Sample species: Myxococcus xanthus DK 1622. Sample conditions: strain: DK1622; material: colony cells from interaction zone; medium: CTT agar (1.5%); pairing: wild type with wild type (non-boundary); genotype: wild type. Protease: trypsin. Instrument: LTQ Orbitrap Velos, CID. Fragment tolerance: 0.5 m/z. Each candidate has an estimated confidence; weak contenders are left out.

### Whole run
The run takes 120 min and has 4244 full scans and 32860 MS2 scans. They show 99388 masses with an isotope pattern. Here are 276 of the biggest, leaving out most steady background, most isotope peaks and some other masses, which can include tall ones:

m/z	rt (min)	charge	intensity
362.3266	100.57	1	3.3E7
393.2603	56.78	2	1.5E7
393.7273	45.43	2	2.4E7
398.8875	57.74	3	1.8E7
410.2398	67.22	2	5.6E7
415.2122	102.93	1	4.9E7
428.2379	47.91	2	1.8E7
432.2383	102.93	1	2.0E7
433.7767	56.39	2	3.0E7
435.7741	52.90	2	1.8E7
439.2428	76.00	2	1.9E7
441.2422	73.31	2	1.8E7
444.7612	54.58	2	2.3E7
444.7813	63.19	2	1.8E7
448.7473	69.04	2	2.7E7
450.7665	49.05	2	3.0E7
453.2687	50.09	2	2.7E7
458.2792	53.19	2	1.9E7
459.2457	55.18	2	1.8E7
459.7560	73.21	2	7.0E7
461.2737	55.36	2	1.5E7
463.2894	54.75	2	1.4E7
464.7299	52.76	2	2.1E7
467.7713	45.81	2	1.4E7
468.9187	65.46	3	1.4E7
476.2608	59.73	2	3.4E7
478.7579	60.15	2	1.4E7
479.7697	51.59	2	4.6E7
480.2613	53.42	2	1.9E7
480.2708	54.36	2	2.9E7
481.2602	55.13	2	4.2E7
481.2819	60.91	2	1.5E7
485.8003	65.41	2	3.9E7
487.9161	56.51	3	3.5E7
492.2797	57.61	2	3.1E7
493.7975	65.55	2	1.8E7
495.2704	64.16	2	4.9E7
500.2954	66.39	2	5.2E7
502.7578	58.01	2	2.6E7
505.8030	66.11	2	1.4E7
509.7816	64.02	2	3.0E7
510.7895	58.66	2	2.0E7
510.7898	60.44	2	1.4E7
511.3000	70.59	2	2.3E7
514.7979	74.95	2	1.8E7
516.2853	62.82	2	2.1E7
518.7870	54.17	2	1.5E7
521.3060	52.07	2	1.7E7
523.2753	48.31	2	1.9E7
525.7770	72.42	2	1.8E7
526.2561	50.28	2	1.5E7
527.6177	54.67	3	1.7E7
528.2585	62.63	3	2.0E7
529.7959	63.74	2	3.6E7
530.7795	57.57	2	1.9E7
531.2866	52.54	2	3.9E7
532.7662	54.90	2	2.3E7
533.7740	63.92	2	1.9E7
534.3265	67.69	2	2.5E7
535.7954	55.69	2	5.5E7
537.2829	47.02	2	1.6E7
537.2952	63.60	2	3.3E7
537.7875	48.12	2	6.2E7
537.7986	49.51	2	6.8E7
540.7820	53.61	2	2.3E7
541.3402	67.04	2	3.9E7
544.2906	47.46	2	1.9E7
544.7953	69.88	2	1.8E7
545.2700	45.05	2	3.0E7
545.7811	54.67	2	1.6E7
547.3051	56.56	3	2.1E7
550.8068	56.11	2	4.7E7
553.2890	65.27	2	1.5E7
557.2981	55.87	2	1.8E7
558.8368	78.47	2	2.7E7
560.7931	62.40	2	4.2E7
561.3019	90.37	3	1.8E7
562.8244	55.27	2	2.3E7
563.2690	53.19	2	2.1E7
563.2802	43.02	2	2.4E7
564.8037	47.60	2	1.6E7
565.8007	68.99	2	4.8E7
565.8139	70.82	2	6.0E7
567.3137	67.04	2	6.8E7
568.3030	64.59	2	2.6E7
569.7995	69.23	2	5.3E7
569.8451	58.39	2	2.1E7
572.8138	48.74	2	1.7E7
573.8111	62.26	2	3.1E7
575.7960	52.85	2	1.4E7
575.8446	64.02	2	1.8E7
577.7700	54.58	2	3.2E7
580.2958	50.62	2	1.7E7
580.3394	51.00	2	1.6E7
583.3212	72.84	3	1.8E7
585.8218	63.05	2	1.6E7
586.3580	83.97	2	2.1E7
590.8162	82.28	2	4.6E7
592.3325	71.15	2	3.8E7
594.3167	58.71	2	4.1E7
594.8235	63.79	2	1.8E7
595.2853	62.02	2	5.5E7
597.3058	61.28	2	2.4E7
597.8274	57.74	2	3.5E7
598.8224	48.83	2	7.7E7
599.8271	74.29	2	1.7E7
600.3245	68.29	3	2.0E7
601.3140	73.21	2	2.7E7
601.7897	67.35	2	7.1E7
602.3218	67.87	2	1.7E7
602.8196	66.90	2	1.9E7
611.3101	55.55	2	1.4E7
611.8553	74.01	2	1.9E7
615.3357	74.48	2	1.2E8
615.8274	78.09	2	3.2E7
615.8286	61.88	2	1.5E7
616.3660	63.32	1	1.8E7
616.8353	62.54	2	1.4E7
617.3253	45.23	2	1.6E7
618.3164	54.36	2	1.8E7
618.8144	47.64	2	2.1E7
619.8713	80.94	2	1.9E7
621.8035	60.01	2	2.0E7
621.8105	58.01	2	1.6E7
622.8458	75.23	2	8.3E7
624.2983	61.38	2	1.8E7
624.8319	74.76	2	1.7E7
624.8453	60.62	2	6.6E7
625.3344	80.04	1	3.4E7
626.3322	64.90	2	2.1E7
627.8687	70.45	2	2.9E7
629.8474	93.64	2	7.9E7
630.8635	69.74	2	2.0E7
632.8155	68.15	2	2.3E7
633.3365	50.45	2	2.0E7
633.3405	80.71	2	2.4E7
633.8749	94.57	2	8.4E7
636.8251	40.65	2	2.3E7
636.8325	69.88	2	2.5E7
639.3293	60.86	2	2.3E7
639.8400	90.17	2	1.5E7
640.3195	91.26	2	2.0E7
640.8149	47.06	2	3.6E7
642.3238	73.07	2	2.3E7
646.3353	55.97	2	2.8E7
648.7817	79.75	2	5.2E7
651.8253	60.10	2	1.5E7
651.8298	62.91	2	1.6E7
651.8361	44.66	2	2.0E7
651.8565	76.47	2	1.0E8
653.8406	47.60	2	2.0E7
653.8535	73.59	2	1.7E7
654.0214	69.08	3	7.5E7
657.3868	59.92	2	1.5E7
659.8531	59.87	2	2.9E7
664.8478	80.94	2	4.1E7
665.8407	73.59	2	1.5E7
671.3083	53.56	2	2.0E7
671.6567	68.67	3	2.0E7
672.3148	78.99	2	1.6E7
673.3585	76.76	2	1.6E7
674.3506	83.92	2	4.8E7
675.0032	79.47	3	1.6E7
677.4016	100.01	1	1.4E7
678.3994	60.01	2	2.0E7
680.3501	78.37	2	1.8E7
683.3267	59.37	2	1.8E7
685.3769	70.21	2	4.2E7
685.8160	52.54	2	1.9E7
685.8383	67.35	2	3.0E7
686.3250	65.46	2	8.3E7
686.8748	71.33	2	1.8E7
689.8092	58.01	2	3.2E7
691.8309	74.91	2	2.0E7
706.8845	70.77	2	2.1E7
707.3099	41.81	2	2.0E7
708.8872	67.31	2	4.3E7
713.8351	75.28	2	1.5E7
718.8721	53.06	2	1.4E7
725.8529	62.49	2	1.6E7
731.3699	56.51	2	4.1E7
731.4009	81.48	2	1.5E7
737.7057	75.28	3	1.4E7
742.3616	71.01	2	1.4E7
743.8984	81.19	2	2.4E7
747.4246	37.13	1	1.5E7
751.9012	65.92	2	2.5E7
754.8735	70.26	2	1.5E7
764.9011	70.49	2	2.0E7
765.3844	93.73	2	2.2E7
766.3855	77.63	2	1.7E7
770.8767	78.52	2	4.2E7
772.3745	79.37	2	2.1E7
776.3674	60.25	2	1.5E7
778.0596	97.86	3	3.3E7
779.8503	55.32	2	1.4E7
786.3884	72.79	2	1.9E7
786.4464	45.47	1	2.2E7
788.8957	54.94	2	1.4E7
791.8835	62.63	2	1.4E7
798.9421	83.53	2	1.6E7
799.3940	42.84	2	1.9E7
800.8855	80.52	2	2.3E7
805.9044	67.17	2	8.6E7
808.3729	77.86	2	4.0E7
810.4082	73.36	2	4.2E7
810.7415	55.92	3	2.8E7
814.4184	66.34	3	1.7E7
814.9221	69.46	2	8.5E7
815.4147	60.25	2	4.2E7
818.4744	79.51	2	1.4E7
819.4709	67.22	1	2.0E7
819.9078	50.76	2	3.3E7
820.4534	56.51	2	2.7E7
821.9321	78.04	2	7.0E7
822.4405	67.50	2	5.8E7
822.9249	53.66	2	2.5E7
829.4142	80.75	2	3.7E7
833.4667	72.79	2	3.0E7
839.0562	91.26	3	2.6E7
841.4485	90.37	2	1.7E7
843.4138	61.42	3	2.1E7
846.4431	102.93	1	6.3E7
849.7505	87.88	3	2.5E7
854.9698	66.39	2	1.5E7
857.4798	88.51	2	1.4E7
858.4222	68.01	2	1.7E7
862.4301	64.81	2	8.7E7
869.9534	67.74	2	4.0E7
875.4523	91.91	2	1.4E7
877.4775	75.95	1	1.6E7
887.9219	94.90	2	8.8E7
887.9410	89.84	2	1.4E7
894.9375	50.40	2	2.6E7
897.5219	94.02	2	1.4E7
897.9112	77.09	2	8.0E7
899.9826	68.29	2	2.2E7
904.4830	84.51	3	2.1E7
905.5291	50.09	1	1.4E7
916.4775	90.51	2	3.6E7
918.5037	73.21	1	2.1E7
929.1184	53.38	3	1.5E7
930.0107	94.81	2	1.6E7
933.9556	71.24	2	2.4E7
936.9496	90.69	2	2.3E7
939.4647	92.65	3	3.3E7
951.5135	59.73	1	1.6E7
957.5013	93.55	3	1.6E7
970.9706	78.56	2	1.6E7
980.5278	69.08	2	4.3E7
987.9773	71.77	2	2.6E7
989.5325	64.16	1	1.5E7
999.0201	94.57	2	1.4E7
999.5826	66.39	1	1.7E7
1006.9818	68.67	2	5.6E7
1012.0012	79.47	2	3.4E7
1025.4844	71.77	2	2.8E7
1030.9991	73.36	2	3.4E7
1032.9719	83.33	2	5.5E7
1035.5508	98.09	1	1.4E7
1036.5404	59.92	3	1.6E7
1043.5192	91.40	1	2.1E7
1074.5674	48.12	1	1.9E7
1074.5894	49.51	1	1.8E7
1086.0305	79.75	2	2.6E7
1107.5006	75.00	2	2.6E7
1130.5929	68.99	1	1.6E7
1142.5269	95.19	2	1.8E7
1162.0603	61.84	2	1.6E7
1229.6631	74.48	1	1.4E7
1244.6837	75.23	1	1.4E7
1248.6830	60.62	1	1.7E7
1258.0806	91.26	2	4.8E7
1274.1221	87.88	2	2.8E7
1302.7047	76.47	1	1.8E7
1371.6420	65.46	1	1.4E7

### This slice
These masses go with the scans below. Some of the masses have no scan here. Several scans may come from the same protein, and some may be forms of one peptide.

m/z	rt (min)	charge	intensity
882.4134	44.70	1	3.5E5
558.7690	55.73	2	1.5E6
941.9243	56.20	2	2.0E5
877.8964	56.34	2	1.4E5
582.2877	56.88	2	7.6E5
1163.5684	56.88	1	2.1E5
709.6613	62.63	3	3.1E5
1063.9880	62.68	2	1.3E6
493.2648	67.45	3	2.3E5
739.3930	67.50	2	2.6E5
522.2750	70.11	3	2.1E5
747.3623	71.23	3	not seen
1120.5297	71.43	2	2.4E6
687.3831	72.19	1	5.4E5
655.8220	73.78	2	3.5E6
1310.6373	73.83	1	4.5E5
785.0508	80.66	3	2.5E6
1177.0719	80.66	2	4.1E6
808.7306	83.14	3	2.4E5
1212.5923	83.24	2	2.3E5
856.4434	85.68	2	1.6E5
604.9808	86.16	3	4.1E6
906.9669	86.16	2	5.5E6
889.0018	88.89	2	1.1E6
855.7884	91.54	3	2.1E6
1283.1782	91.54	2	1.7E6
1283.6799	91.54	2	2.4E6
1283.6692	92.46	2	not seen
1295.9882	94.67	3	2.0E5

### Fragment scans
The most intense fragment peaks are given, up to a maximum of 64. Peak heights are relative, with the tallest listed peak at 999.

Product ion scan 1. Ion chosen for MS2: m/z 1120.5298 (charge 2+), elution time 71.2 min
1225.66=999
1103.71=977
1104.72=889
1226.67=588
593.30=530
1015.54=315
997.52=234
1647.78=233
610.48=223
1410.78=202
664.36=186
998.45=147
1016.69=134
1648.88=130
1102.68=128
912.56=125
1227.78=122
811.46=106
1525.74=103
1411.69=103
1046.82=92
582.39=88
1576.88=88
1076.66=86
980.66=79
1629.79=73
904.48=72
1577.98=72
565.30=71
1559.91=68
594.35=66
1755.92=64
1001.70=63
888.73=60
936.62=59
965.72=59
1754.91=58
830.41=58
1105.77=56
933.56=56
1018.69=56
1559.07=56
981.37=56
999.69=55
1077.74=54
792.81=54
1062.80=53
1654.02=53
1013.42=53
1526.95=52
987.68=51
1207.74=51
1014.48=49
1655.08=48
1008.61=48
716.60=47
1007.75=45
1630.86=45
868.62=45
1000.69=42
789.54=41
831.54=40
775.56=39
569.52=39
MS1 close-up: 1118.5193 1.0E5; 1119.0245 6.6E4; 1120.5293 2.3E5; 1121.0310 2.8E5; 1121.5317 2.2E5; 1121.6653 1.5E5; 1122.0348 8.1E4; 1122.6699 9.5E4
Putative peptide: LLMQTQDGQPDTTFAPEGYK - very strong, 99%
Annotated peaks: 593.30 y5 | 664.36 y6 | 811.46 y7 | 912.56 y8 | 1013.42 y9 | 1225.66 y11 | 1410.78 y13 | 1525.74 y14 | 1754.91 y16 | 830.41 b7 | 1015.54 b9 | 1576.88 b14 | 1647.78 b15 | 1207.74 y11-H2O | 997.52 b9-H2O | 1629.79 b15-H2O | 987.68 a9 | 594.35 y5 isotope | 831.54 b7 isotope | 1016.69 b9 isotope | 1226.67 y11 isotope | 1577.98 b14 isotope | 1648.88 b15 isotope | 1755.92 y16 isotope

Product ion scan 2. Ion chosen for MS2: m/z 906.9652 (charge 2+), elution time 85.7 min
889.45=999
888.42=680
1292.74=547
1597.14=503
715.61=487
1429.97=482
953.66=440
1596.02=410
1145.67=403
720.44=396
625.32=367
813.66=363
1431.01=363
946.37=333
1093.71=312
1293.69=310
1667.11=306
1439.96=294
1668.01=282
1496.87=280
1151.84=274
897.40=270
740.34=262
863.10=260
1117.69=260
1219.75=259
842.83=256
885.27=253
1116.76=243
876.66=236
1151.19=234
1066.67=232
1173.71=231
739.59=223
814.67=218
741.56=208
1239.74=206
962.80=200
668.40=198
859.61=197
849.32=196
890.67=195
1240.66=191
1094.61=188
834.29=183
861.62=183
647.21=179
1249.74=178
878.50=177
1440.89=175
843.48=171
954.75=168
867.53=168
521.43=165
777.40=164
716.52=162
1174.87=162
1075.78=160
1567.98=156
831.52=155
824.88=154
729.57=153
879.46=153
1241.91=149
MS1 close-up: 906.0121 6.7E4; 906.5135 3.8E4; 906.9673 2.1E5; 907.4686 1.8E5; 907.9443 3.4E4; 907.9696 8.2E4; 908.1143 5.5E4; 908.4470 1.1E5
Putative peptide: TYGLERPEQAFFGVAK - moderate, 70% / TFSLDRPEQAFFGVAK - very weak, 15%
Different peptides fit this precursor.
Annotated peaks for the first candidate: 521.43 y5 | 668.40 y6 | 739.59 y7 | 867.53 y8 | 1093.71 y10 | 1249.74 y11 | 625.32 y11^2+ | 720.44 b6 | 946.37 b8 | 1145.67 b10 | 1292.74 b11 | 1439.96 b12 | 1496.87 b13 | 1596.02 b14 | 1667.11 b15 | 834.29 b15^2+ | 1075.78 y10-H2O | 1094.61 y10 isotope | 1293.69 b11 isotope | 1440.89 b12 isotope | 1597.14 b14 isotope | 1668.01 b15 isotope

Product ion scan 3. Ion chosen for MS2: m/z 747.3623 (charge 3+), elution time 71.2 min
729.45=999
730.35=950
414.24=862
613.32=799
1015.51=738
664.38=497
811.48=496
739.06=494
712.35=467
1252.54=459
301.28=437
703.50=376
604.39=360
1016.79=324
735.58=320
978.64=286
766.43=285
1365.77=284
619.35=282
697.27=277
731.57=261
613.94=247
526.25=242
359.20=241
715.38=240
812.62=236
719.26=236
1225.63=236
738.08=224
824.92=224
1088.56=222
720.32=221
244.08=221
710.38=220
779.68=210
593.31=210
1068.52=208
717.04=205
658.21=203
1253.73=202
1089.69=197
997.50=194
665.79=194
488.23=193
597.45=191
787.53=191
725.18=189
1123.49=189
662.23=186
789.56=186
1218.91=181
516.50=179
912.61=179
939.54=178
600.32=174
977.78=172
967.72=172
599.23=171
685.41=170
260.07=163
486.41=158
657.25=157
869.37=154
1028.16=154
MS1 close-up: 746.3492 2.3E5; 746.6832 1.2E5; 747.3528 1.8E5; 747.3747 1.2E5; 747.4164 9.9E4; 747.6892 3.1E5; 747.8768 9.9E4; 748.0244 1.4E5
Same neutral mass as scan 1, at another charge and at about the same time. Recurring here: scan 1's b9, y5, y6, y7, y8 and y11.
Putative peptide: LLMQTQDGQPDTTFAPEGYK - strong, 90%
Annotated peaks: 593.31 y5 | 664.38 y6 | 811.48 y7 | 912.61 y8 | 1225.63 y11 | 613.32 y11^2+ | 486.41 b4 | 1015.51 b9 | 997.50 b9-H2O | 715.38 b6 or b13^2+ | 812.62 y7 isotope

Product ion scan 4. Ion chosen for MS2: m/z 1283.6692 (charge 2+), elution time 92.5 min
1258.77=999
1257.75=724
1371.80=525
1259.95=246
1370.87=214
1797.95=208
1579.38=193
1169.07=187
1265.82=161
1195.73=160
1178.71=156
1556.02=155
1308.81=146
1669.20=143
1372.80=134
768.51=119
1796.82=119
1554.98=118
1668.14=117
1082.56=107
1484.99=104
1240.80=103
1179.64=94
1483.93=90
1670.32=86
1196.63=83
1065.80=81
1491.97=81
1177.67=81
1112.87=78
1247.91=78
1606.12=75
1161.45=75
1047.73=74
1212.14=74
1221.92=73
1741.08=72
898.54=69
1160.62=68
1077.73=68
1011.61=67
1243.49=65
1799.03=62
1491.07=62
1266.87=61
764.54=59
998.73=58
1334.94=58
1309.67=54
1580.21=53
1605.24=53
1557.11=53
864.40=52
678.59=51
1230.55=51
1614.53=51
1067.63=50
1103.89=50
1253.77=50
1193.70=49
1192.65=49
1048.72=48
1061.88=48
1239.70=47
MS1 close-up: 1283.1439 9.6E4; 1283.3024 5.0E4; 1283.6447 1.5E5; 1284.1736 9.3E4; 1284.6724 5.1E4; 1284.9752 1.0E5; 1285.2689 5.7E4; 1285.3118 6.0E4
Putative peptide: AGGNQNADGILAIIPTN[+0.9840]GSAEEVIIK - weak, 60%
Annotated peaks: 1258.77 y12 | 1371.80 y13 | 1484.99 y14 | 1556.02 y15 | 1669.20 y16 | 898.54 b10 | 1011.61 b11 | 1082.56 b12 | 1195.73 b13 | 1308.81 b14 | 1240.80 y12-H2O | 768.51 b9-NH3 | 1177.67 b13-H2O | 1178.71 b13-NH3 | 1179.64 b13-NH3 isotope | 1196.63 b13 isotope | 1259.95 y12 isotope | 1309.67 b14 isotope | 1372.80 y13 isotope | 1557.11 y15 isotope | 1670.32 y16 isotope

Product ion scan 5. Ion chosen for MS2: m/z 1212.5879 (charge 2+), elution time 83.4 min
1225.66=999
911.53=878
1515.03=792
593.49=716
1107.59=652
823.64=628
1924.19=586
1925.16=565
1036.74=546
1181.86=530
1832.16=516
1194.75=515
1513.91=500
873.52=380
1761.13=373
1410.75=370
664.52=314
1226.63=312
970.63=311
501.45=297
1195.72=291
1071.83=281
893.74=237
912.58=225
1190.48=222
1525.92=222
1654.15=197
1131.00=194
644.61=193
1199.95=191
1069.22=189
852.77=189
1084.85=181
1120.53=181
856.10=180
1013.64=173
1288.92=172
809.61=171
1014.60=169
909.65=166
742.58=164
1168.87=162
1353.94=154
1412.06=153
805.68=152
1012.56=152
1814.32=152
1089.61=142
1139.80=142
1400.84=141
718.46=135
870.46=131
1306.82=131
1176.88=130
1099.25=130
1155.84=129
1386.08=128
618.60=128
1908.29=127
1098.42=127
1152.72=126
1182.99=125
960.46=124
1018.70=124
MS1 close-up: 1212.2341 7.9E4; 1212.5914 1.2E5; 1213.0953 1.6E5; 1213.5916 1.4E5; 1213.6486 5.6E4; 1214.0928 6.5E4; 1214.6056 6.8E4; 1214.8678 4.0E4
Relative to scan 3, the neutral mass is about 184.10 Da heavier. Recurring here: scan 3's y5, y6 and y11. Shifted by that mass: scan 3's b9 to 1199.95 (b11 here).
Putative peptide: ALLLMQTQDGQPDTTFAPEGYK - very strong, 99%
Annotated peaks: 593.49 y5 | 664.52 y6 | 1013.64 y9 | 1225.66 y11 | 1353.94 y12 | 1410.75 y13 | 1525.92 y14 | 1654.15 y15 | 1071.83 b10 | 1199.95 b11 | 1412.06 b13 | 1761.13 b16 | 1832.16 b17 | 1181.86 b11-H2O | 1182.99 b11-H2O isotope | 1226.63 y11 isotope

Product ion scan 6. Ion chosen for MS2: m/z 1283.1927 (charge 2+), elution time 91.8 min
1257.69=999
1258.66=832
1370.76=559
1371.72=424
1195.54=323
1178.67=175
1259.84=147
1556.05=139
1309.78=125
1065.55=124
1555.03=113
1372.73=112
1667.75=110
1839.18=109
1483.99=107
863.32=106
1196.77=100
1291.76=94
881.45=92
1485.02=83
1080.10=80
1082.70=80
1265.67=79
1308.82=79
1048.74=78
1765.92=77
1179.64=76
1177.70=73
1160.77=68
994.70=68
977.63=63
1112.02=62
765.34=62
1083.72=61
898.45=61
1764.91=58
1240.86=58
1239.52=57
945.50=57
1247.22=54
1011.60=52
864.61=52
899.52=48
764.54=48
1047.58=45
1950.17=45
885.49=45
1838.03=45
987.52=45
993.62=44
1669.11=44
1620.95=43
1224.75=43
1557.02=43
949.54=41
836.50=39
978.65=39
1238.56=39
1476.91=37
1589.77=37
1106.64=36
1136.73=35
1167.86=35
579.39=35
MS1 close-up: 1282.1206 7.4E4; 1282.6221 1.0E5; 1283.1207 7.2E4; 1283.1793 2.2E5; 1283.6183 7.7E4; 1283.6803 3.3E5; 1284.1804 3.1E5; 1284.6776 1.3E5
Putative peptide: AGGNQNADGILAIIPTNGSAEEVIIK - strong, 90%
Annotated peaks: 945.50 y9 | 1160.77 y11 | 1257.69 y12 | 1370.76 y13 | 1483.99 y14 | 1555.03 y15 | 1667.75 y16 | 1838.03 y18 | 898.45 b10 | 1011.60 b11 | 1082.70 b12 | 1195.54 b13 | 1308.82 b14 | 1620.95 b17 | 1764.91 b19 | 881.45 b10-NH3 | 993.62 b11-H2O | 994.70 b11-NH3 | 1065.55 b12-NH3 | 1177.70 b13-H2O | 1178.67 b13-NH3 | 1291.76 b14-NH3 | 1083.72 b12 isotope | 1179.64 b13-NH3 isotope | 1258.66 y12 isotope | 1371.72 y13 isotope | 1485.02 y14 isotope | 1765.92 b19 isotope

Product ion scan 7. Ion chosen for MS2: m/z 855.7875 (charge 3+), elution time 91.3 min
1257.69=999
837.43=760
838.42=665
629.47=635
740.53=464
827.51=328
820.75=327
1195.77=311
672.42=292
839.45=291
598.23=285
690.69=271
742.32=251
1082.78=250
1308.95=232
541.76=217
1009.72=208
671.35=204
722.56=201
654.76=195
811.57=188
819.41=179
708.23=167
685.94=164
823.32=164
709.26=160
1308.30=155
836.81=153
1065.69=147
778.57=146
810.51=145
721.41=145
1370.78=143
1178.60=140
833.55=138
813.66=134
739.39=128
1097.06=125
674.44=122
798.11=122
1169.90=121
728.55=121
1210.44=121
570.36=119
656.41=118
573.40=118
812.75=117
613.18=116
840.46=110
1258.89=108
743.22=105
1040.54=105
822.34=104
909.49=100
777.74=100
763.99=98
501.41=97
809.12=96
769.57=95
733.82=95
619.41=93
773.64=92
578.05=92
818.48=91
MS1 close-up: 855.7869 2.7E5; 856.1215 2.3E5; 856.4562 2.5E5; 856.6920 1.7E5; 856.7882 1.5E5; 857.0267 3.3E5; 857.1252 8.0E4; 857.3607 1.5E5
Same neutral mass as scan 6, at another charge and at about the same time. The peaks in common include scan 6's b12, b13, b14, y12 and y13.
Putative peptide: AGGNQNADGILAIIPTNGSAEEVIIK - strong, 90%
Annotated peaks: 1257.69 y12 | 629.47 y12^2+ | 1370.78 y13 | 685.94 y13^2+ | 728.55 b8 | 1082.78 b12 | 1195.77 b13 | 1308.95 b14 | 1065.69 b12-NH3 | 1210.44 b25^2+ or y24-H2O^2+ | 1258.89 y12 isotope

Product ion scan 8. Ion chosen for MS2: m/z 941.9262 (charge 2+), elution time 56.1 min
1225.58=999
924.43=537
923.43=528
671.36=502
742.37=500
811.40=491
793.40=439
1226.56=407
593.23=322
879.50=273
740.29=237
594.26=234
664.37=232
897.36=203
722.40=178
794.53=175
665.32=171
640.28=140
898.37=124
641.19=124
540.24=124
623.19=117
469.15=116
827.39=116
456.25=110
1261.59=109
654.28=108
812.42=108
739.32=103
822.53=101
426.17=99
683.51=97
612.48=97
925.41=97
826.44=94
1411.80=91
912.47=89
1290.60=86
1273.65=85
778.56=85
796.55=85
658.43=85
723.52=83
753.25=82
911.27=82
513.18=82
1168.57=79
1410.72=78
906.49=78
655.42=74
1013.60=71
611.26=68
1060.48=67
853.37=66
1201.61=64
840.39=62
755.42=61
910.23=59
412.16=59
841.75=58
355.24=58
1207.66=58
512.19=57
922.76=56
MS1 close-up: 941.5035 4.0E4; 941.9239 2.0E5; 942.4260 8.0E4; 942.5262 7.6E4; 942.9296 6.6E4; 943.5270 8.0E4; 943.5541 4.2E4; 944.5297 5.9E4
Compared with scan 1, this peptide measures about 357.21 Da lighter. Recurring here: that scan's y5, y6, y7, y8, y9, y11 and y13. Moved by the same mass: that scan's b9 to 658.43 (b6 here), b15 to 1290.60 (b12 here).
Putative peptide: QTQDGQPDTTFAPEGYK - very strong, 99%
Annotated peaks: 593.23 y5 | 664.37 y6 | 811.40 y7 | 912.47 y8 | 1013.60 y9 | 1225.58 y11 | 1410.72 y13 | 827.39 y15^2+ | 658.43 b6 | 755.42 b7 | 1290.60 b12 | 793.40 y7-H2O | 1207.66 y11-H2O | 456.25 b4-NH3 | 512.19 b5-H2O | 513.18 b5-NH3 | 640.28 b6-H2O | 853.37 b8-NH3 | 1201.61 b11-H2O | 1273.65 b12-NH3 | 794.53 y7-H2O isotope | 812.42 y7 isotope | 1226.56 y11 isotope

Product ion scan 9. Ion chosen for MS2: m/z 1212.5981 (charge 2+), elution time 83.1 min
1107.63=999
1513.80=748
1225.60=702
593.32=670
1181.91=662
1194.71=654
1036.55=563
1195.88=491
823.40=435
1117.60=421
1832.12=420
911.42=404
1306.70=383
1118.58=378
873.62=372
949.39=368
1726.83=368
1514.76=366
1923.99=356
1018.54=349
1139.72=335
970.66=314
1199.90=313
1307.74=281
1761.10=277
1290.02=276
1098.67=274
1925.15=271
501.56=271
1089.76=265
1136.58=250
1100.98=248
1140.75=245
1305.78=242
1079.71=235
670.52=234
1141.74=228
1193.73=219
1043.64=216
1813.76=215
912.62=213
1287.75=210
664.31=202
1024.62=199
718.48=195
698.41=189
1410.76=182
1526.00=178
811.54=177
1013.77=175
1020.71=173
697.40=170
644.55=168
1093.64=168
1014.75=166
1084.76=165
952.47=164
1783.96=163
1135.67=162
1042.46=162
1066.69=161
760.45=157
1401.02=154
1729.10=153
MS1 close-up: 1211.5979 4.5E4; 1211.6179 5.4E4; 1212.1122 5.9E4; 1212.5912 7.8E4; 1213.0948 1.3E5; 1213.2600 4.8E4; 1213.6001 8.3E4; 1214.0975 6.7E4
The same precursor as scan 5 and at about the same time. Recurring here: scan 5's b16, b17, y5, y6, y9, y11, y13 and y14.
Putative peptide: ALLLMQTQDGQPDTTFAPEGYK - strong, 90%
Annotated peaks: 593.32 y5 | 664.31 y6 | 811.54 y7 | 1013.77 y9 | 1225.60 y11 | 1410.76 y13 | 1526.00 y14 | 670.52 b6 | 1199.90 b11 | 1761.10 b16 | 1832.12 b17 | 1043.64 a10

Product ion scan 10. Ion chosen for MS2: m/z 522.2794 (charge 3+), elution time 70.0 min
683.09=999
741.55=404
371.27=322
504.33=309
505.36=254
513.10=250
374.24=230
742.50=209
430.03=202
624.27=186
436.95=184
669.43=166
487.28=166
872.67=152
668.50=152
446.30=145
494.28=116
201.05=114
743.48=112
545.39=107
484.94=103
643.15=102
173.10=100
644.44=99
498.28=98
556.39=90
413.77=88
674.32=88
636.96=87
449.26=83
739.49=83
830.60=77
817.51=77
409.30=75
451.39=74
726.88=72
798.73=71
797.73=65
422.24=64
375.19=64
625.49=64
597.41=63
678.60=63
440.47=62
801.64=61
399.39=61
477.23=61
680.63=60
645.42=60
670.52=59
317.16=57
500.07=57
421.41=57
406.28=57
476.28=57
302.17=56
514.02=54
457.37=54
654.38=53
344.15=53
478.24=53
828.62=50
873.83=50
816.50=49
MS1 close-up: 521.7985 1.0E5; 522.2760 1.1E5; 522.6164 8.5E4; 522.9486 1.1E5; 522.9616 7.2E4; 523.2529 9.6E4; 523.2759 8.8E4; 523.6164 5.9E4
Putative peptide: SLDRPEQAFFGVAK - very strong, 99%
Annotated peaks: 317.16 y3 | 374.24 y4 | 668.50 y6 | 683.09 y12^2+ | 201.05 b2 | 413.77 b7^2+ | 449.26 b8^2+ | 504.33 y5-NH3 | 173.10 a2 | 739.49 y7 or y13^2+ | 375.19 y4 isotope

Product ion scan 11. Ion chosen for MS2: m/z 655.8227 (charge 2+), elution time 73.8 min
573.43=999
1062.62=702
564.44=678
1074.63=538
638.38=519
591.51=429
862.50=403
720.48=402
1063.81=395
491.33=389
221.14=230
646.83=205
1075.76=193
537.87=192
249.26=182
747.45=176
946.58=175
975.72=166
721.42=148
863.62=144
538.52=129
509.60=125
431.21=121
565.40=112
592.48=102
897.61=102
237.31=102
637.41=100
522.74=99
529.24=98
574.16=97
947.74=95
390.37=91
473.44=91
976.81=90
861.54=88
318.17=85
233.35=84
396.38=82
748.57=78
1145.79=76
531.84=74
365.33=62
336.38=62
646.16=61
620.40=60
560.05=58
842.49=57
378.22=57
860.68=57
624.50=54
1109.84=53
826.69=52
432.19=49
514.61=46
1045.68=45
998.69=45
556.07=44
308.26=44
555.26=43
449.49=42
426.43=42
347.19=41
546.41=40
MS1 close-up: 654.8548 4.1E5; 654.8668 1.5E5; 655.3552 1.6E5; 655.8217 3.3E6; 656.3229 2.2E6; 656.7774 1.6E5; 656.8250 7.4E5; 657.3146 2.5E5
Putative peptide: TFSLDRPEQAF - very strong, 99%
Annotated peaks: 237.31 y2 | 365.33 y3 | 591.51 y5 | 747.45 y6 | 862.50 y7 | 975.72 y8 | 1062.62 y9 | 531.84 y9^2+ | 249.26 b2 | 336.38 b3 | 449.49 b4 | 564.44 b5 | 720.48 b6 | 946.58 b8 | 1074.63 b9 | 537.87 b9^2+ | 1145.79 b10 | 573.43 b10^2+ | 347.19 y3-H2O | 1045.68 y9-NH3 | 318.17 b3-H2O | 546.41 b5-H2O | 221.14 a2 | 308.26 a3 | 646.83 precursor-H2O^2+ | 565.40 b5 isotope | 592.48 y5 isotope | 721.42 b6 isotope | 748.57 y6 isotope | 863.62 y7 isotope | 947.74 b8 isotope | 976.81 y8 isotope | 1063.81 y9 isotope | 1075.76 b9 isotope

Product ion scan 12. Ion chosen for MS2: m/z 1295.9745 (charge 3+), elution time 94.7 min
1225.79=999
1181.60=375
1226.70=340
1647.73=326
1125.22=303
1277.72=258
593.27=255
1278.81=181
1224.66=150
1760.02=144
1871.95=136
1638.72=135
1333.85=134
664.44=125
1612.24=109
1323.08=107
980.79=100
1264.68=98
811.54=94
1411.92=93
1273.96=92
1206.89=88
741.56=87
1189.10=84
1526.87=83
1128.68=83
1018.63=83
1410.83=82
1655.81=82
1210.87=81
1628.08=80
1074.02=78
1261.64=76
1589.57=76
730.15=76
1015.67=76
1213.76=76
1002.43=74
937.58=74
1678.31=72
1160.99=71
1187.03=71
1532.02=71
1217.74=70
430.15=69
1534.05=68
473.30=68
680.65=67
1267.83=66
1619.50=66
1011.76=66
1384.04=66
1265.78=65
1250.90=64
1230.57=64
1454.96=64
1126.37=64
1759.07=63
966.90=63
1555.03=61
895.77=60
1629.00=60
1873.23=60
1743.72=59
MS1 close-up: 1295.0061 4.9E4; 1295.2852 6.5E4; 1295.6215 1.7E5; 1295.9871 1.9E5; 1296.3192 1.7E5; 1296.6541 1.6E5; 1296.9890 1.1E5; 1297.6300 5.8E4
Putative peptide: VLHVGSGSLGAQNIQALLLMQTQDGQ[+0.9840]PDTTFAPEGYK - very weak, 20% / VLHVGSGSLGAQNIQ[+0.9840]ALLLMQTQDGQPDTTFAPEGYK - very weak, 20% / VLHVGSGSLGAQNIQALLLMQTQDGQPDTTFAPEGYK with an M+1 precursor - very weak, 10% / VLHVGSGSLGAQNIQALLLMQ[+0.9840]TQDGQPDTTFAPEGYK - very weak, 10%
Annotated peaks for the first candidate: 664.44 y6 | 811.54 y7 | 1128.68 y10 | 1225.79 y11 | 1411.92 y13 | 1526.87 y14 | 1454.96 y26^2+ | 1759.07 b18 | 1871.95 b19 | 1002.43 b20^2+ | 1612.24 b31^2+ | 1628.08 b17-H2O | 593.27 y5 or b6 | 1333.85 b14 or y24^2+ | 1647.73 b32^2+ or y31^2+ | 1226.70 y11 isotope

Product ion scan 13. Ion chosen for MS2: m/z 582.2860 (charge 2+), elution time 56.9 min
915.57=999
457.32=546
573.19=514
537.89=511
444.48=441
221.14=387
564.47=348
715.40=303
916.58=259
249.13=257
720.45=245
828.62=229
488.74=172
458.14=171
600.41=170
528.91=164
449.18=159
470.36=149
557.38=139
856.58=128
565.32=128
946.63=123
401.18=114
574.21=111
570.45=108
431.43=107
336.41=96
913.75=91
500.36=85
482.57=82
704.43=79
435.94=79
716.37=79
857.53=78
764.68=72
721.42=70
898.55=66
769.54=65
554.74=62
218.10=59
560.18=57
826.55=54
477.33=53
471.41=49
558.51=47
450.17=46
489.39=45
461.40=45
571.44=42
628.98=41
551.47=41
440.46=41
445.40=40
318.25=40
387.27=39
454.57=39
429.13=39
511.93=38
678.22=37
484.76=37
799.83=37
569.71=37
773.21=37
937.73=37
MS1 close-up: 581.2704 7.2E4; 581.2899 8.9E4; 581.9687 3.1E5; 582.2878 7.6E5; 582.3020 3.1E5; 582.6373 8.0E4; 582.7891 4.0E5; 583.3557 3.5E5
Against scan 11, this peptide measures about 147.07 Da lighter. Recurring here: that scan's b2, b3, b4, b5, b6, b8 and b9^2+. Moved by the same mass: scan 11's y3 to 218.10 (y2 here), y5 to 444.48 (y4 here), y6 to 600.41 (y5 here), y7 to 715.40 (y6 here), y8 to 828.62 (y7 here).
Putative peptide: TFSLDRPEQA - very strong, 99%
Annotated peaks: 218.10 y2 | 444.48 y4 | 600.41 y5 | 715.40 y6 | 828.62 y7 | 915.57 y8 | 249.13 b2 | 336.41 b3 | 449.18 b4 | 564.47 b5 | 720.45 b6 | 946.63 b8 | 537.89 b9^2+ | 898.55 y8-NH3 | 318.25 b3-H2O | 431.43 b4-H2O | 221.14 a2 | 573.19 precursor-H2O^2+ | 445.40 y4 isotope | 450.17 b4 isotope | 565.32 b5 isotope | 716.37 y6 isotope | 721.42 b6 isotope | 916.58 y8 isotope

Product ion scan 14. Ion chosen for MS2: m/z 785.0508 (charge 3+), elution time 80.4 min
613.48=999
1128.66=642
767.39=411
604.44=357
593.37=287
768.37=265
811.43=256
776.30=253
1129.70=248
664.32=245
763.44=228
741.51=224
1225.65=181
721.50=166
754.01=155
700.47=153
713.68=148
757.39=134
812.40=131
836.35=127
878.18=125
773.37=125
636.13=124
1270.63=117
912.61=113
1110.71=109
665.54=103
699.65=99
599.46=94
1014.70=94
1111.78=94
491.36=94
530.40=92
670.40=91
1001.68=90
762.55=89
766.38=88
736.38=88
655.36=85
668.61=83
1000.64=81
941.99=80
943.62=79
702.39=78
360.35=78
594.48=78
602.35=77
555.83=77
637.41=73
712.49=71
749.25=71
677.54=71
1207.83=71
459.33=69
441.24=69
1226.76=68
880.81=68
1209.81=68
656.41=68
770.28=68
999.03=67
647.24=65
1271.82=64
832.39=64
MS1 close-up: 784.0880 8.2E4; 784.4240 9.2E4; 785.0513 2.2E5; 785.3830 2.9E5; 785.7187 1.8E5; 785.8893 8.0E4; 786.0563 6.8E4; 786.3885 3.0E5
Compared with scan 5, this peptide measures about 71.03 Da lighter. Shared peaks include scan 5's y5 and y6. Moved by the same mass: that scan's b10 to 1000.64 (b9 here).
Putative peptide: LLLMQTQDGQPDTTFAPEGYK - very strong, 99%
Annotated peaks: 593.37 y5 | 664.32 y6 | 811.43 y7 | 912.61 y8 | 677.54 y12^2+ | 878.18 y16^2+ | 941.99 y17^2+ | 599.46 b5 | 700.47 b6 | 943.62 b8 | 1000.64 b9 | 721.50 b13^2+ | 712.49 b13-H2O^2+ | 604.44 b11-H2O^2+ or y11-H2O^2+ | 613.48 y11^2+ or b11^2+ | 1128.66 b10 or y10 | 1225.65 y11 or b11 | 594.48 y5 isotope | 812.40 y7 isotope

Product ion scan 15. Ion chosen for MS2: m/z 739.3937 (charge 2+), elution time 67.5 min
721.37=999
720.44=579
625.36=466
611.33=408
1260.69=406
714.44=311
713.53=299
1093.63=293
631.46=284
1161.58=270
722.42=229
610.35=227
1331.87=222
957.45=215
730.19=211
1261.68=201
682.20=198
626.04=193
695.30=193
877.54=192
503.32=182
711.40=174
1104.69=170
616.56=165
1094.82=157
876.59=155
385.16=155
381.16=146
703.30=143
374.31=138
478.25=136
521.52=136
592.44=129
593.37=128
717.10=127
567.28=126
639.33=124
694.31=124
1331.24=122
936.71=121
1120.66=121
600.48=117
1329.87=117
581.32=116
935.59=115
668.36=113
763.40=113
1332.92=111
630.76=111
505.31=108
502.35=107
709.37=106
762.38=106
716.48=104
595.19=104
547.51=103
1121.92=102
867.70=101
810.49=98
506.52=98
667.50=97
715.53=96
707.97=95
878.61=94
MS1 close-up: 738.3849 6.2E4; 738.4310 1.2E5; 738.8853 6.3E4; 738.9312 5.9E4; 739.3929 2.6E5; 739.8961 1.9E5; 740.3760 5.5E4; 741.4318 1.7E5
Putative peptide: LDRPEQAFFGVAK - very strong, 99%
Annotated peaks: 374.31 y4 | 668.36 y6 | 1093.63 y10 | 547.51 y10^2+ | 625.36 y11^2+ | 385.16 b3 | 611.33 b5 | 810.49 b7 | 957.45 b8 | 1104.69 b9 | 1161.58 b10 | 1260.69 b11 | 1331.87 b12 | 503.32 y5-H2O | 721.37 b6-H2O | 1094.82 y10 isotope | 1261.68 b11 isotope | 1332.92 b12 isotope

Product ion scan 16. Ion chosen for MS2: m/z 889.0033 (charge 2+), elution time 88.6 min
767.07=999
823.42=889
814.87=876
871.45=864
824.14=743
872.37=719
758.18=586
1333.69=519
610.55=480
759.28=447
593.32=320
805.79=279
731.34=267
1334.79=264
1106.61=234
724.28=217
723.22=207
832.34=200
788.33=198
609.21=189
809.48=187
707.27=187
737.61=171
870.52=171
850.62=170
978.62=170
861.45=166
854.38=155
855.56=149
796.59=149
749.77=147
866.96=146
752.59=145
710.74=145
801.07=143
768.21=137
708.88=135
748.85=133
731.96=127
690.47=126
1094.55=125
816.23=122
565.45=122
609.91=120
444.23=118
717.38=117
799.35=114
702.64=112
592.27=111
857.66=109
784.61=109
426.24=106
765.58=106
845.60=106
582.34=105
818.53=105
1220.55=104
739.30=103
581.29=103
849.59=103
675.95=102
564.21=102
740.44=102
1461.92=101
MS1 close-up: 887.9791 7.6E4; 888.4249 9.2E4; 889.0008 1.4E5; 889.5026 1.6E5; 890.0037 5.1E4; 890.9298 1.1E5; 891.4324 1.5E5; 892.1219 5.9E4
Putative peptide: VLHVGSGSLGAQNIQALL - very strong, 99%
Annotated peaks: 444.23 y4 | 799.35 y7 | 870.52 y8 | 593.32 b6 | 850.62 b9 | 978.62 b11 | 1106.61 b12 | 1220.55 b13 | 1333.69 b14 | 1461.92 b15 | 767.07 b16^2+ | 823.42 b17^2+ | 426.24 y4-H2O | 565.45 a6 | 1334.79 b14 isotope

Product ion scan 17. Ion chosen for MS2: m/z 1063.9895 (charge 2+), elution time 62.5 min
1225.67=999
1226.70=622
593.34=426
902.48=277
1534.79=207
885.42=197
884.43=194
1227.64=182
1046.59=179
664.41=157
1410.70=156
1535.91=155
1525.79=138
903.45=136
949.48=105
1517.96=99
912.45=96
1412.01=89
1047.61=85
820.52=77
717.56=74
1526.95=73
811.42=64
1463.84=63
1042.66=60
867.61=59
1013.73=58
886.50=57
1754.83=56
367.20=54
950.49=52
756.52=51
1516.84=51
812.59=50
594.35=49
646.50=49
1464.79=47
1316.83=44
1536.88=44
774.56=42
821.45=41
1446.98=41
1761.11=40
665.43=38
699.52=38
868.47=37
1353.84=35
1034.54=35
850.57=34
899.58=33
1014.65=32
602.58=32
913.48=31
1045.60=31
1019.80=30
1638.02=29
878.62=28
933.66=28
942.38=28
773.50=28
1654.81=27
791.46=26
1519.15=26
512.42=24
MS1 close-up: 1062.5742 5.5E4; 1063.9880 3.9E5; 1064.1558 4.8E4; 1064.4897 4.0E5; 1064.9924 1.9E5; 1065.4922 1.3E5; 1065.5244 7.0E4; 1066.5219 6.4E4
Against scan 1, this peptide measures about 113.08 Da lighter. The peaks in common include that scan's y5, y6, y7, y8, y11, y13, y14 and y16. Shifted by that mass: scan 1's b9 to 902.48 (b8 here), b14 to 1463.84 (b13 here), b15 to 1534.79 (b14 here).
Putative peptide: LMQTQDGQPDTTFAPEGYK - very strong, 99%
Annotated peaks: 367.20 y3 | 593.34 y5 | 664.41 y6 | 811.42 y7 | 912.45 y8 | 1225.67 y11 | 1353.84 y12 | 1410.70 y13 | 1525.79 y14 | 1754.83 y16 | 774.56 b7 | 902.48 b8 | 1463.84 b13 | 1534.79 b14 | 699.52 b6-H2O | 756.52 b7-H2O | 884.43 b8-H2O | 885.42 b8-NH3 | 1516.84 b14-H2O | 594.35 y5 isotope | 665.43 y6 isotope | 886.50 b8-NH3 isotope | 903.45 b8 isotope | 913.48 y8 isotope | 1226.70 y11 isotope | 1464.79 b13 isotope | 1526.95 y14 isotope | 1535.91 b14 isotope

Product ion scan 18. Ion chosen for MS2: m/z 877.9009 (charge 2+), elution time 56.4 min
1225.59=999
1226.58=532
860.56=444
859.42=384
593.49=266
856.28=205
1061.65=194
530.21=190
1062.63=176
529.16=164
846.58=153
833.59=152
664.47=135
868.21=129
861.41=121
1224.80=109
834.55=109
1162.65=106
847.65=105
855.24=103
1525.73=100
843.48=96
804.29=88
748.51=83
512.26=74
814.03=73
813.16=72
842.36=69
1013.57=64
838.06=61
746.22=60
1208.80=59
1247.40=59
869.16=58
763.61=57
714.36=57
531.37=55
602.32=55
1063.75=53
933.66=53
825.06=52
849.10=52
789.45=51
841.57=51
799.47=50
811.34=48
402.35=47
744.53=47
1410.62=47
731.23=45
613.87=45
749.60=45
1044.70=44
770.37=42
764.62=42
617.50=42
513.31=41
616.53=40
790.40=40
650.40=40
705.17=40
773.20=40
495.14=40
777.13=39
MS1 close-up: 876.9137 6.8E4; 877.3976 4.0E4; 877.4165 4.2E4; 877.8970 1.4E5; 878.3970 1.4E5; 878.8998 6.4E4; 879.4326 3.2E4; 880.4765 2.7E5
Compared with scan 8, the neutral mass is about 128.05 Da lighter. Shared peaks include scan 8's y5, y6, y7, y9 and y11. Moved by the same mass, divided by the ion's charge: scan 8's b6 to 530.21 (b5 here), b12 to 1162.65 (b11 here), y15^2+ to 763.61 (y14^2+ here).
Putative peptide: TQDGQPDTTFAPEGYK - very strong, 99%
Annotated peaks: 593.49 y5 | 664.47 y6 | 811.34 y7 | 1013.57 y9 | 1225.59 y11 | 1525.73 y14 | 763.61 y14^2+ | 402.35 b4 | 530.21 b5 | 843.48 b8 | 1162.65 b11 | 1208.80 y11-NH3 | 512.26 b5-H2O | 714.36 a7 | 531.37 b5 isotope | 1226.58 y11 isotope

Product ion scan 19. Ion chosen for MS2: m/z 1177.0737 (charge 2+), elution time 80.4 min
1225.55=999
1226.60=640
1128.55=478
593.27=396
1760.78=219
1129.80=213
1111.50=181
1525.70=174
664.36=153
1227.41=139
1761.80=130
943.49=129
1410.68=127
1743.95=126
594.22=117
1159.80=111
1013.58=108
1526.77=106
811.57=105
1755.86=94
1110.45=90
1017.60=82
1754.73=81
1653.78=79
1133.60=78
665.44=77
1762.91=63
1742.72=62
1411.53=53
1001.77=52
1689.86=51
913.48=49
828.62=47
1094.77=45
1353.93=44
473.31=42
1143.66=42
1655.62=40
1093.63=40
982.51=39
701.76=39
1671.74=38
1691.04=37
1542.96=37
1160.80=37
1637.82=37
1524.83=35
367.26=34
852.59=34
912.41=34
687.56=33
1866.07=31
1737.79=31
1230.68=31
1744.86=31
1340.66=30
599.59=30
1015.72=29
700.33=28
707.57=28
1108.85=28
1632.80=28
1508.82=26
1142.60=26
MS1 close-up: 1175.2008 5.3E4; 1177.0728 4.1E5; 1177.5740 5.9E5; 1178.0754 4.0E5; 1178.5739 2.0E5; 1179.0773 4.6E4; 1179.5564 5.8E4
Same neutral mass as scan 14, at another charge and at about the same time. Shared peaks include scan 14's b6, b8, y5, y6 and y8.
Putative peptide: LLLMQTQDGQPDTTFAPEGYK - very strong, 99%
Annotated peaks: 367.26 y3 | 593.27 y5 | 664.36 y6 | 912.41 y8 | 1013.58 y9 | 1128.55 y10 | 1225.55 y11 | 1410.68 y13 | 1525.70 y14 | 1653.78 y15 | 1754.73 y16 | 700.33 b6 | 943.49 b8 | 1340.66 b12 | 1689.86 b15 | 1760.78 b16 | 1737.79 y16-NH3 | 982.51 b9-H2O | 1524.83 b14-H2O | 1671.74 b15-H2O | 1743.95 b16-NH3 | 811.57 b7-NH3 or y7 | 1110.45 y10-H2O or b10-H2O | 594.22 y5 isotope | 665.44 y6 isotope | 1226.60 y11 isotope | 1411.53 y13 isotope | 1526.77 y14 isotope | 1691.04 b15 isotope | 1744.86 b16-NH3 isotope | 1755.86 y16 isotope | 1761.80 b16 isotope

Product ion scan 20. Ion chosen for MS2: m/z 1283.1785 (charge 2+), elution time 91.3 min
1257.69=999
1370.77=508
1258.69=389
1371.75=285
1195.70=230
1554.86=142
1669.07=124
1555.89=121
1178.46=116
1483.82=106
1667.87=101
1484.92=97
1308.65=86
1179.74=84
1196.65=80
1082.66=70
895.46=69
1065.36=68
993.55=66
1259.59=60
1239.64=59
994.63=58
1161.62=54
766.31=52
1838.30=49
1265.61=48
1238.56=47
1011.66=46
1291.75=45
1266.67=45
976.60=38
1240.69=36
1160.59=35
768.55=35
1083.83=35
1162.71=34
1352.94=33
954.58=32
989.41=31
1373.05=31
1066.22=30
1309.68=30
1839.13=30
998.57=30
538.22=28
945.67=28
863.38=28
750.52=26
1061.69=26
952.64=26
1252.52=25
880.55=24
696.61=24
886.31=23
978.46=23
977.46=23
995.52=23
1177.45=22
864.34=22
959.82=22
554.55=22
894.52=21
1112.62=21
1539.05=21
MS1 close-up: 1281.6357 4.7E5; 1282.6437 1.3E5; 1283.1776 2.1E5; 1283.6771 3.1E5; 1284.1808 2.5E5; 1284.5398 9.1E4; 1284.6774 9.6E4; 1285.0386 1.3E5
The same neutral mass as scan 7, in a different charge state and at about the same time. Shared peaks include scan 7's b12, b13, b14, y12 and y13.
Putative peptide: AGGNQNADGILAIIPTNGSAEEVIIK - strong, 90%
Annotated peaks: 945.67 y9 | 1160.59 y11 | 1257.69 y12 | 1370.77 y13 | 1483.82 y14 | 1554.86 y15 | 1667.87 y16 | 1011.66 b11 | 1082.66 b12 | 1195.70 b13 | 1308.65 b14 | 1239.64 y12-H2O | 880.55 b10-H2O | 993.55 b11-H2O | 1178.46 b13-NH3 | 1291.75 b14-NH3 | 1083.83 b12 isotope | 1196.65 b13 isotope | 1258.69 y12 isotope | 1309.68 b14 isotope | 1371.75 y13 isotope | 1484.92 y14 isotope | 1555.89 y15 isotope | 1669.07 y16 isotope

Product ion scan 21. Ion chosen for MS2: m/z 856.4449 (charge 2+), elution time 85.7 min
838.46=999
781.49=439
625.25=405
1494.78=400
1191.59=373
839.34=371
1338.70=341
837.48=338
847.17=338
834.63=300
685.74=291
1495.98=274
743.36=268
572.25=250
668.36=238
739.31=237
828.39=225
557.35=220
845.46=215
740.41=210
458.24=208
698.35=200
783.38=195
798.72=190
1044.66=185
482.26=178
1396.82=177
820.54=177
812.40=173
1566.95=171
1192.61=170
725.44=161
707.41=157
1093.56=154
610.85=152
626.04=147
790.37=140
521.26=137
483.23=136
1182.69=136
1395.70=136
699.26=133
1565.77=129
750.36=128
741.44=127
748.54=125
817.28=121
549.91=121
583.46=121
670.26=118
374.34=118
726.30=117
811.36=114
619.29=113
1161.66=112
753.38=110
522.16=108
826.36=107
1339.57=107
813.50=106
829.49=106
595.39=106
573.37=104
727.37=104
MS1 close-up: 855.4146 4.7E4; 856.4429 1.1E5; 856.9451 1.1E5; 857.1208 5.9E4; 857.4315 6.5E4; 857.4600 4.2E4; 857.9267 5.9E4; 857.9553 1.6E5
Compared with scan 15, the neutral mass is about 234.10 Da heavier. Shared peaks include scan 15's y4, y6, y10 and y11^2+. Shifted by that mass: that scan's b3 to 619.29 (b5 here), b5 to 845.46 (b7 here), b7 to 1044.66 (b9 here), b8 to 1191.59 (b10 here), b9 to 1338.70 (b11 here).
Putative peptide: FSLDRPEQAFFGVAK - very strong, 99%
Annotated peaks: 374.34 y4 | 521.26 y5 | 668.36 y6 | 1093.56 y10 | 625.25 y11^2+ | 619.29 b5 | 845.46 b7 | 1044.66 b9 | 1191.59 b10 | 1338.70 b11 | 1395.70 b12 | 1494.78 b13 | 1565.77 b14 | 828.39 b7-NH3 | 698.35 b6-H2O or b12^2+ | 783.38 b14^2+ or y14^2+ | 847.17 precursor-H2O^2+ | 829.49 b7-NH3 isotope | 1192.61 b10 isotope | 1339.57 b11 isotope

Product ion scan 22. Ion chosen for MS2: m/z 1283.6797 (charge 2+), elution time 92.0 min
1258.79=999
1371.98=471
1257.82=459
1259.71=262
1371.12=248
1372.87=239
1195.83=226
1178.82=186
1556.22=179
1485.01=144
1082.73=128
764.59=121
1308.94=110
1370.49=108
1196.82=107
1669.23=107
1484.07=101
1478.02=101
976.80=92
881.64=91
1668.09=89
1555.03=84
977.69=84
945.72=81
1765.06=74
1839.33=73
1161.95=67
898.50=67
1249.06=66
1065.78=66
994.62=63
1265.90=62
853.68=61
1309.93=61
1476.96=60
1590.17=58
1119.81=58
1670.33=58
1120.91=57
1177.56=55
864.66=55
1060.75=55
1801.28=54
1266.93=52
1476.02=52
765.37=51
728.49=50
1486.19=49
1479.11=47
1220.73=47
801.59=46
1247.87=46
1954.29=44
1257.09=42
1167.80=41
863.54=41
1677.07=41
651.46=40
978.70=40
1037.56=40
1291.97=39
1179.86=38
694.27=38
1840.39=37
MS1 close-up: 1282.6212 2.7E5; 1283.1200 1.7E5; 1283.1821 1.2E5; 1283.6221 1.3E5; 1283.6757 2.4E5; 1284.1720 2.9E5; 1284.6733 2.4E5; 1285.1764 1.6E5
Compared with scan 6, this peptide measures about 0.97 Da heavier. The peaks in common include that scan's b10, b12, b13, b14 and y9.
Putative peptide: AGGNQNADGILAIIPTN[+0.9840]GSAEEVIIK - strong, 85%
Annotated peaks: 801.59 y7 | 945.72 y9 | 1060.75 y10 | 1161.95 y11 | 1258.79 y12 | 1371.98 y13 | 1485.01 y14 | 1556.22 y15 | 1669.23 y16 | 1839.33 y18 | 1954.29 y19 | 728.49 b8 | 898.50 b10 | 1082.73 b12 | 1195.83 b13 | 1308.94 b14 | 881.64 b10-NH3 | 994.62 b11-NH3 | 1065.78 b12-NH3 | 1178.82 b13-NH3 | 1291.97 b14-NH3 | 1167.80 a13 | 1179.86 b13-NH3 isotope | 1196.82 b13 isotope | 1259.71 y12 isotope | 1309.93 b14 isotope | 1372.87 y13 isotope | 1486.19 y14 isotope | 1670.33 y16 isotope | 1840.39 y18 isotope

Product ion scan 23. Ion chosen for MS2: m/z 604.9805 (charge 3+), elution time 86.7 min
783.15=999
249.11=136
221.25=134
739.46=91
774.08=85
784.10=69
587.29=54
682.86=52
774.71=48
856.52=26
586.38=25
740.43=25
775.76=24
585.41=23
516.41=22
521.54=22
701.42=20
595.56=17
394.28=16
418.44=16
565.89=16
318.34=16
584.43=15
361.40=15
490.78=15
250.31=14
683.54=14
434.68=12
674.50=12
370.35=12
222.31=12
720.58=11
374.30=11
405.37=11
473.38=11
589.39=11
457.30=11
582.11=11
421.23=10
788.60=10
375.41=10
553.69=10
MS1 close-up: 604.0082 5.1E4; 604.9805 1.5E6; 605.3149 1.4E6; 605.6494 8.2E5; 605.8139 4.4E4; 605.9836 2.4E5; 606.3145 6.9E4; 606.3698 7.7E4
Compared with scan 11, the neutral mass is about 502.29 Da heavier. The peaks in common include that scan's b2. Moved by the same mass, divided by the ion's charge: scan 11's y2 to 739.46 (y7 here), y9^2+ to 783.15 (y14^2+ here).
Putative peptide: TFSLDRPEQAFFGVAK - very strong, 99%
Annotated peaks: 521.54 y5 | 739.46 y7 | 682.86 y12^2+ | 783.15 y14^2+ | 856.52 y15^2+ | 249.11 b2 | 774.08 y14-H2O^2+ | 221.25 a2 | 740.43 y7 isotope

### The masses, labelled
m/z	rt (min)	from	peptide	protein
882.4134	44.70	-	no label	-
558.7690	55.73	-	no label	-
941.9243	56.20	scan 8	QTQDGQPDTTFAPEGYK	Conserved domain protein (Q1D2E4)
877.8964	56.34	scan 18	TQDGQPDTTFAPEGYK	Conserved domain protein (Q1D2E4)
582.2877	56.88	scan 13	TFSLDRPEQA	Conserved domain protein (Q1D2E4)
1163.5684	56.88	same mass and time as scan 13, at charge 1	TFSLDRPEQA	Conserved domain protein (Q1D2E4)
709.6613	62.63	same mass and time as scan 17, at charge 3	LMQTQDGQPDTTFAPEGYK	Conserved domain protein (Q1D2E4)
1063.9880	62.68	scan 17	LMQTQDGQPDTTFAPEGYK	Conserved domain protein (Q1D2E4)
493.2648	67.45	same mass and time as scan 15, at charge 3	LDRPEQAFFGVAK	Conserved domain protein (Q1D2E4)
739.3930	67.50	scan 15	LDRPEQAFFGVAK	Conserved domain protein (Q1D2E4)
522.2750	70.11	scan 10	SLDRPEQAFFGVAK	Conserved domain protein (Q1D2E4)
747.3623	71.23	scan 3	LLMQTQDGQPDTTFAPEGYK	Conserved domain protein (Q1D2E4)
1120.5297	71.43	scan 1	LLMQTQDGQPDTTFAPEGYK	Conserved domain protein (Q1D2E4)
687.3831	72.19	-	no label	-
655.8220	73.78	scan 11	TFSLDRPEQAF	Conserved domain protein (Q1D2E4)
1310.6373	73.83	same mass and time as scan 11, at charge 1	TFSLDRPEQAF	Conserved domain protein (Q1D2E4)
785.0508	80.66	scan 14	LLLMQTQDGQPDTTFAPEGYK	Conserved domain protein (Q1D2E4)
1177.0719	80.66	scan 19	LLLMQTQDGQPDTTFAPEGYK	Conserved domain protein (Q1D2E4)
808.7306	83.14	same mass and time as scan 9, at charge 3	ALLLMQTQDGQPDTTFAPEGYK	Conserved domain protein (Q1D2E4)
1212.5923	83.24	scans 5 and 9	ALLLMQTQDGQPDTTFAPEGYK	Conserved domain protein (Q1D2E4)
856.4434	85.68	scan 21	FSLDRPEQAFFGVAK	Conserved domain protein (Q1D2E4)
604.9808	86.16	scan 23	TFSLDRPEQAFFGVAK	Conserved domain protein (Q1D2E4)
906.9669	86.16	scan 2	TYGLERPEQAFFGVAK (uncertain)	-
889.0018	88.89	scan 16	VLHVGSGSLGAQNIQALL	Conserved domain protein (Q1D2E4)
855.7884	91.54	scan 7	AGGNQNADGILAIIPTNGSAEEVIIK	Conserved domain protein (Q1D2E4)
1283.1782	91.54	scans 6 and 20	AGGNQNADGILAIIPTNGSAEEVIIK	Conserved domain protein (Q1D2E4)
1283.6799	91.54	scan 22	AGGNQNADGILAIIPTN[+0.9840]GSAEEVIIK	Conserved domain protein (Q1D2E4)
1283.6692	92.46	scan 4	AGGNQNADGILAIIPTN[+0.9840]GSAEEVIIK (uncertain)	Conserved domain protein (Q1D2E4), if the peptide is right
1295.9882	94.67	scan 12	VLHVGSGSLGAQNIQALLLMQTQDGQ[+0.9840]PDTTFAPEGYK (only a guess)	Conserved domain protein (Q1D2E4), if the peptide is right

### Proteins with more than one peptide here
- Scans 1, 3, 5, 6, 7, 8, 9, 10, 11, 13, 14, 15, 16, 17, 18, 19, 20, 21, 22 and 23: 14 peptides of Conserved domain protein (MXAN_5024, Q1D2E4). These scans cover residues 308-360 and 374-399 of its 493 residues. Scans 4 and 12 may belong here too.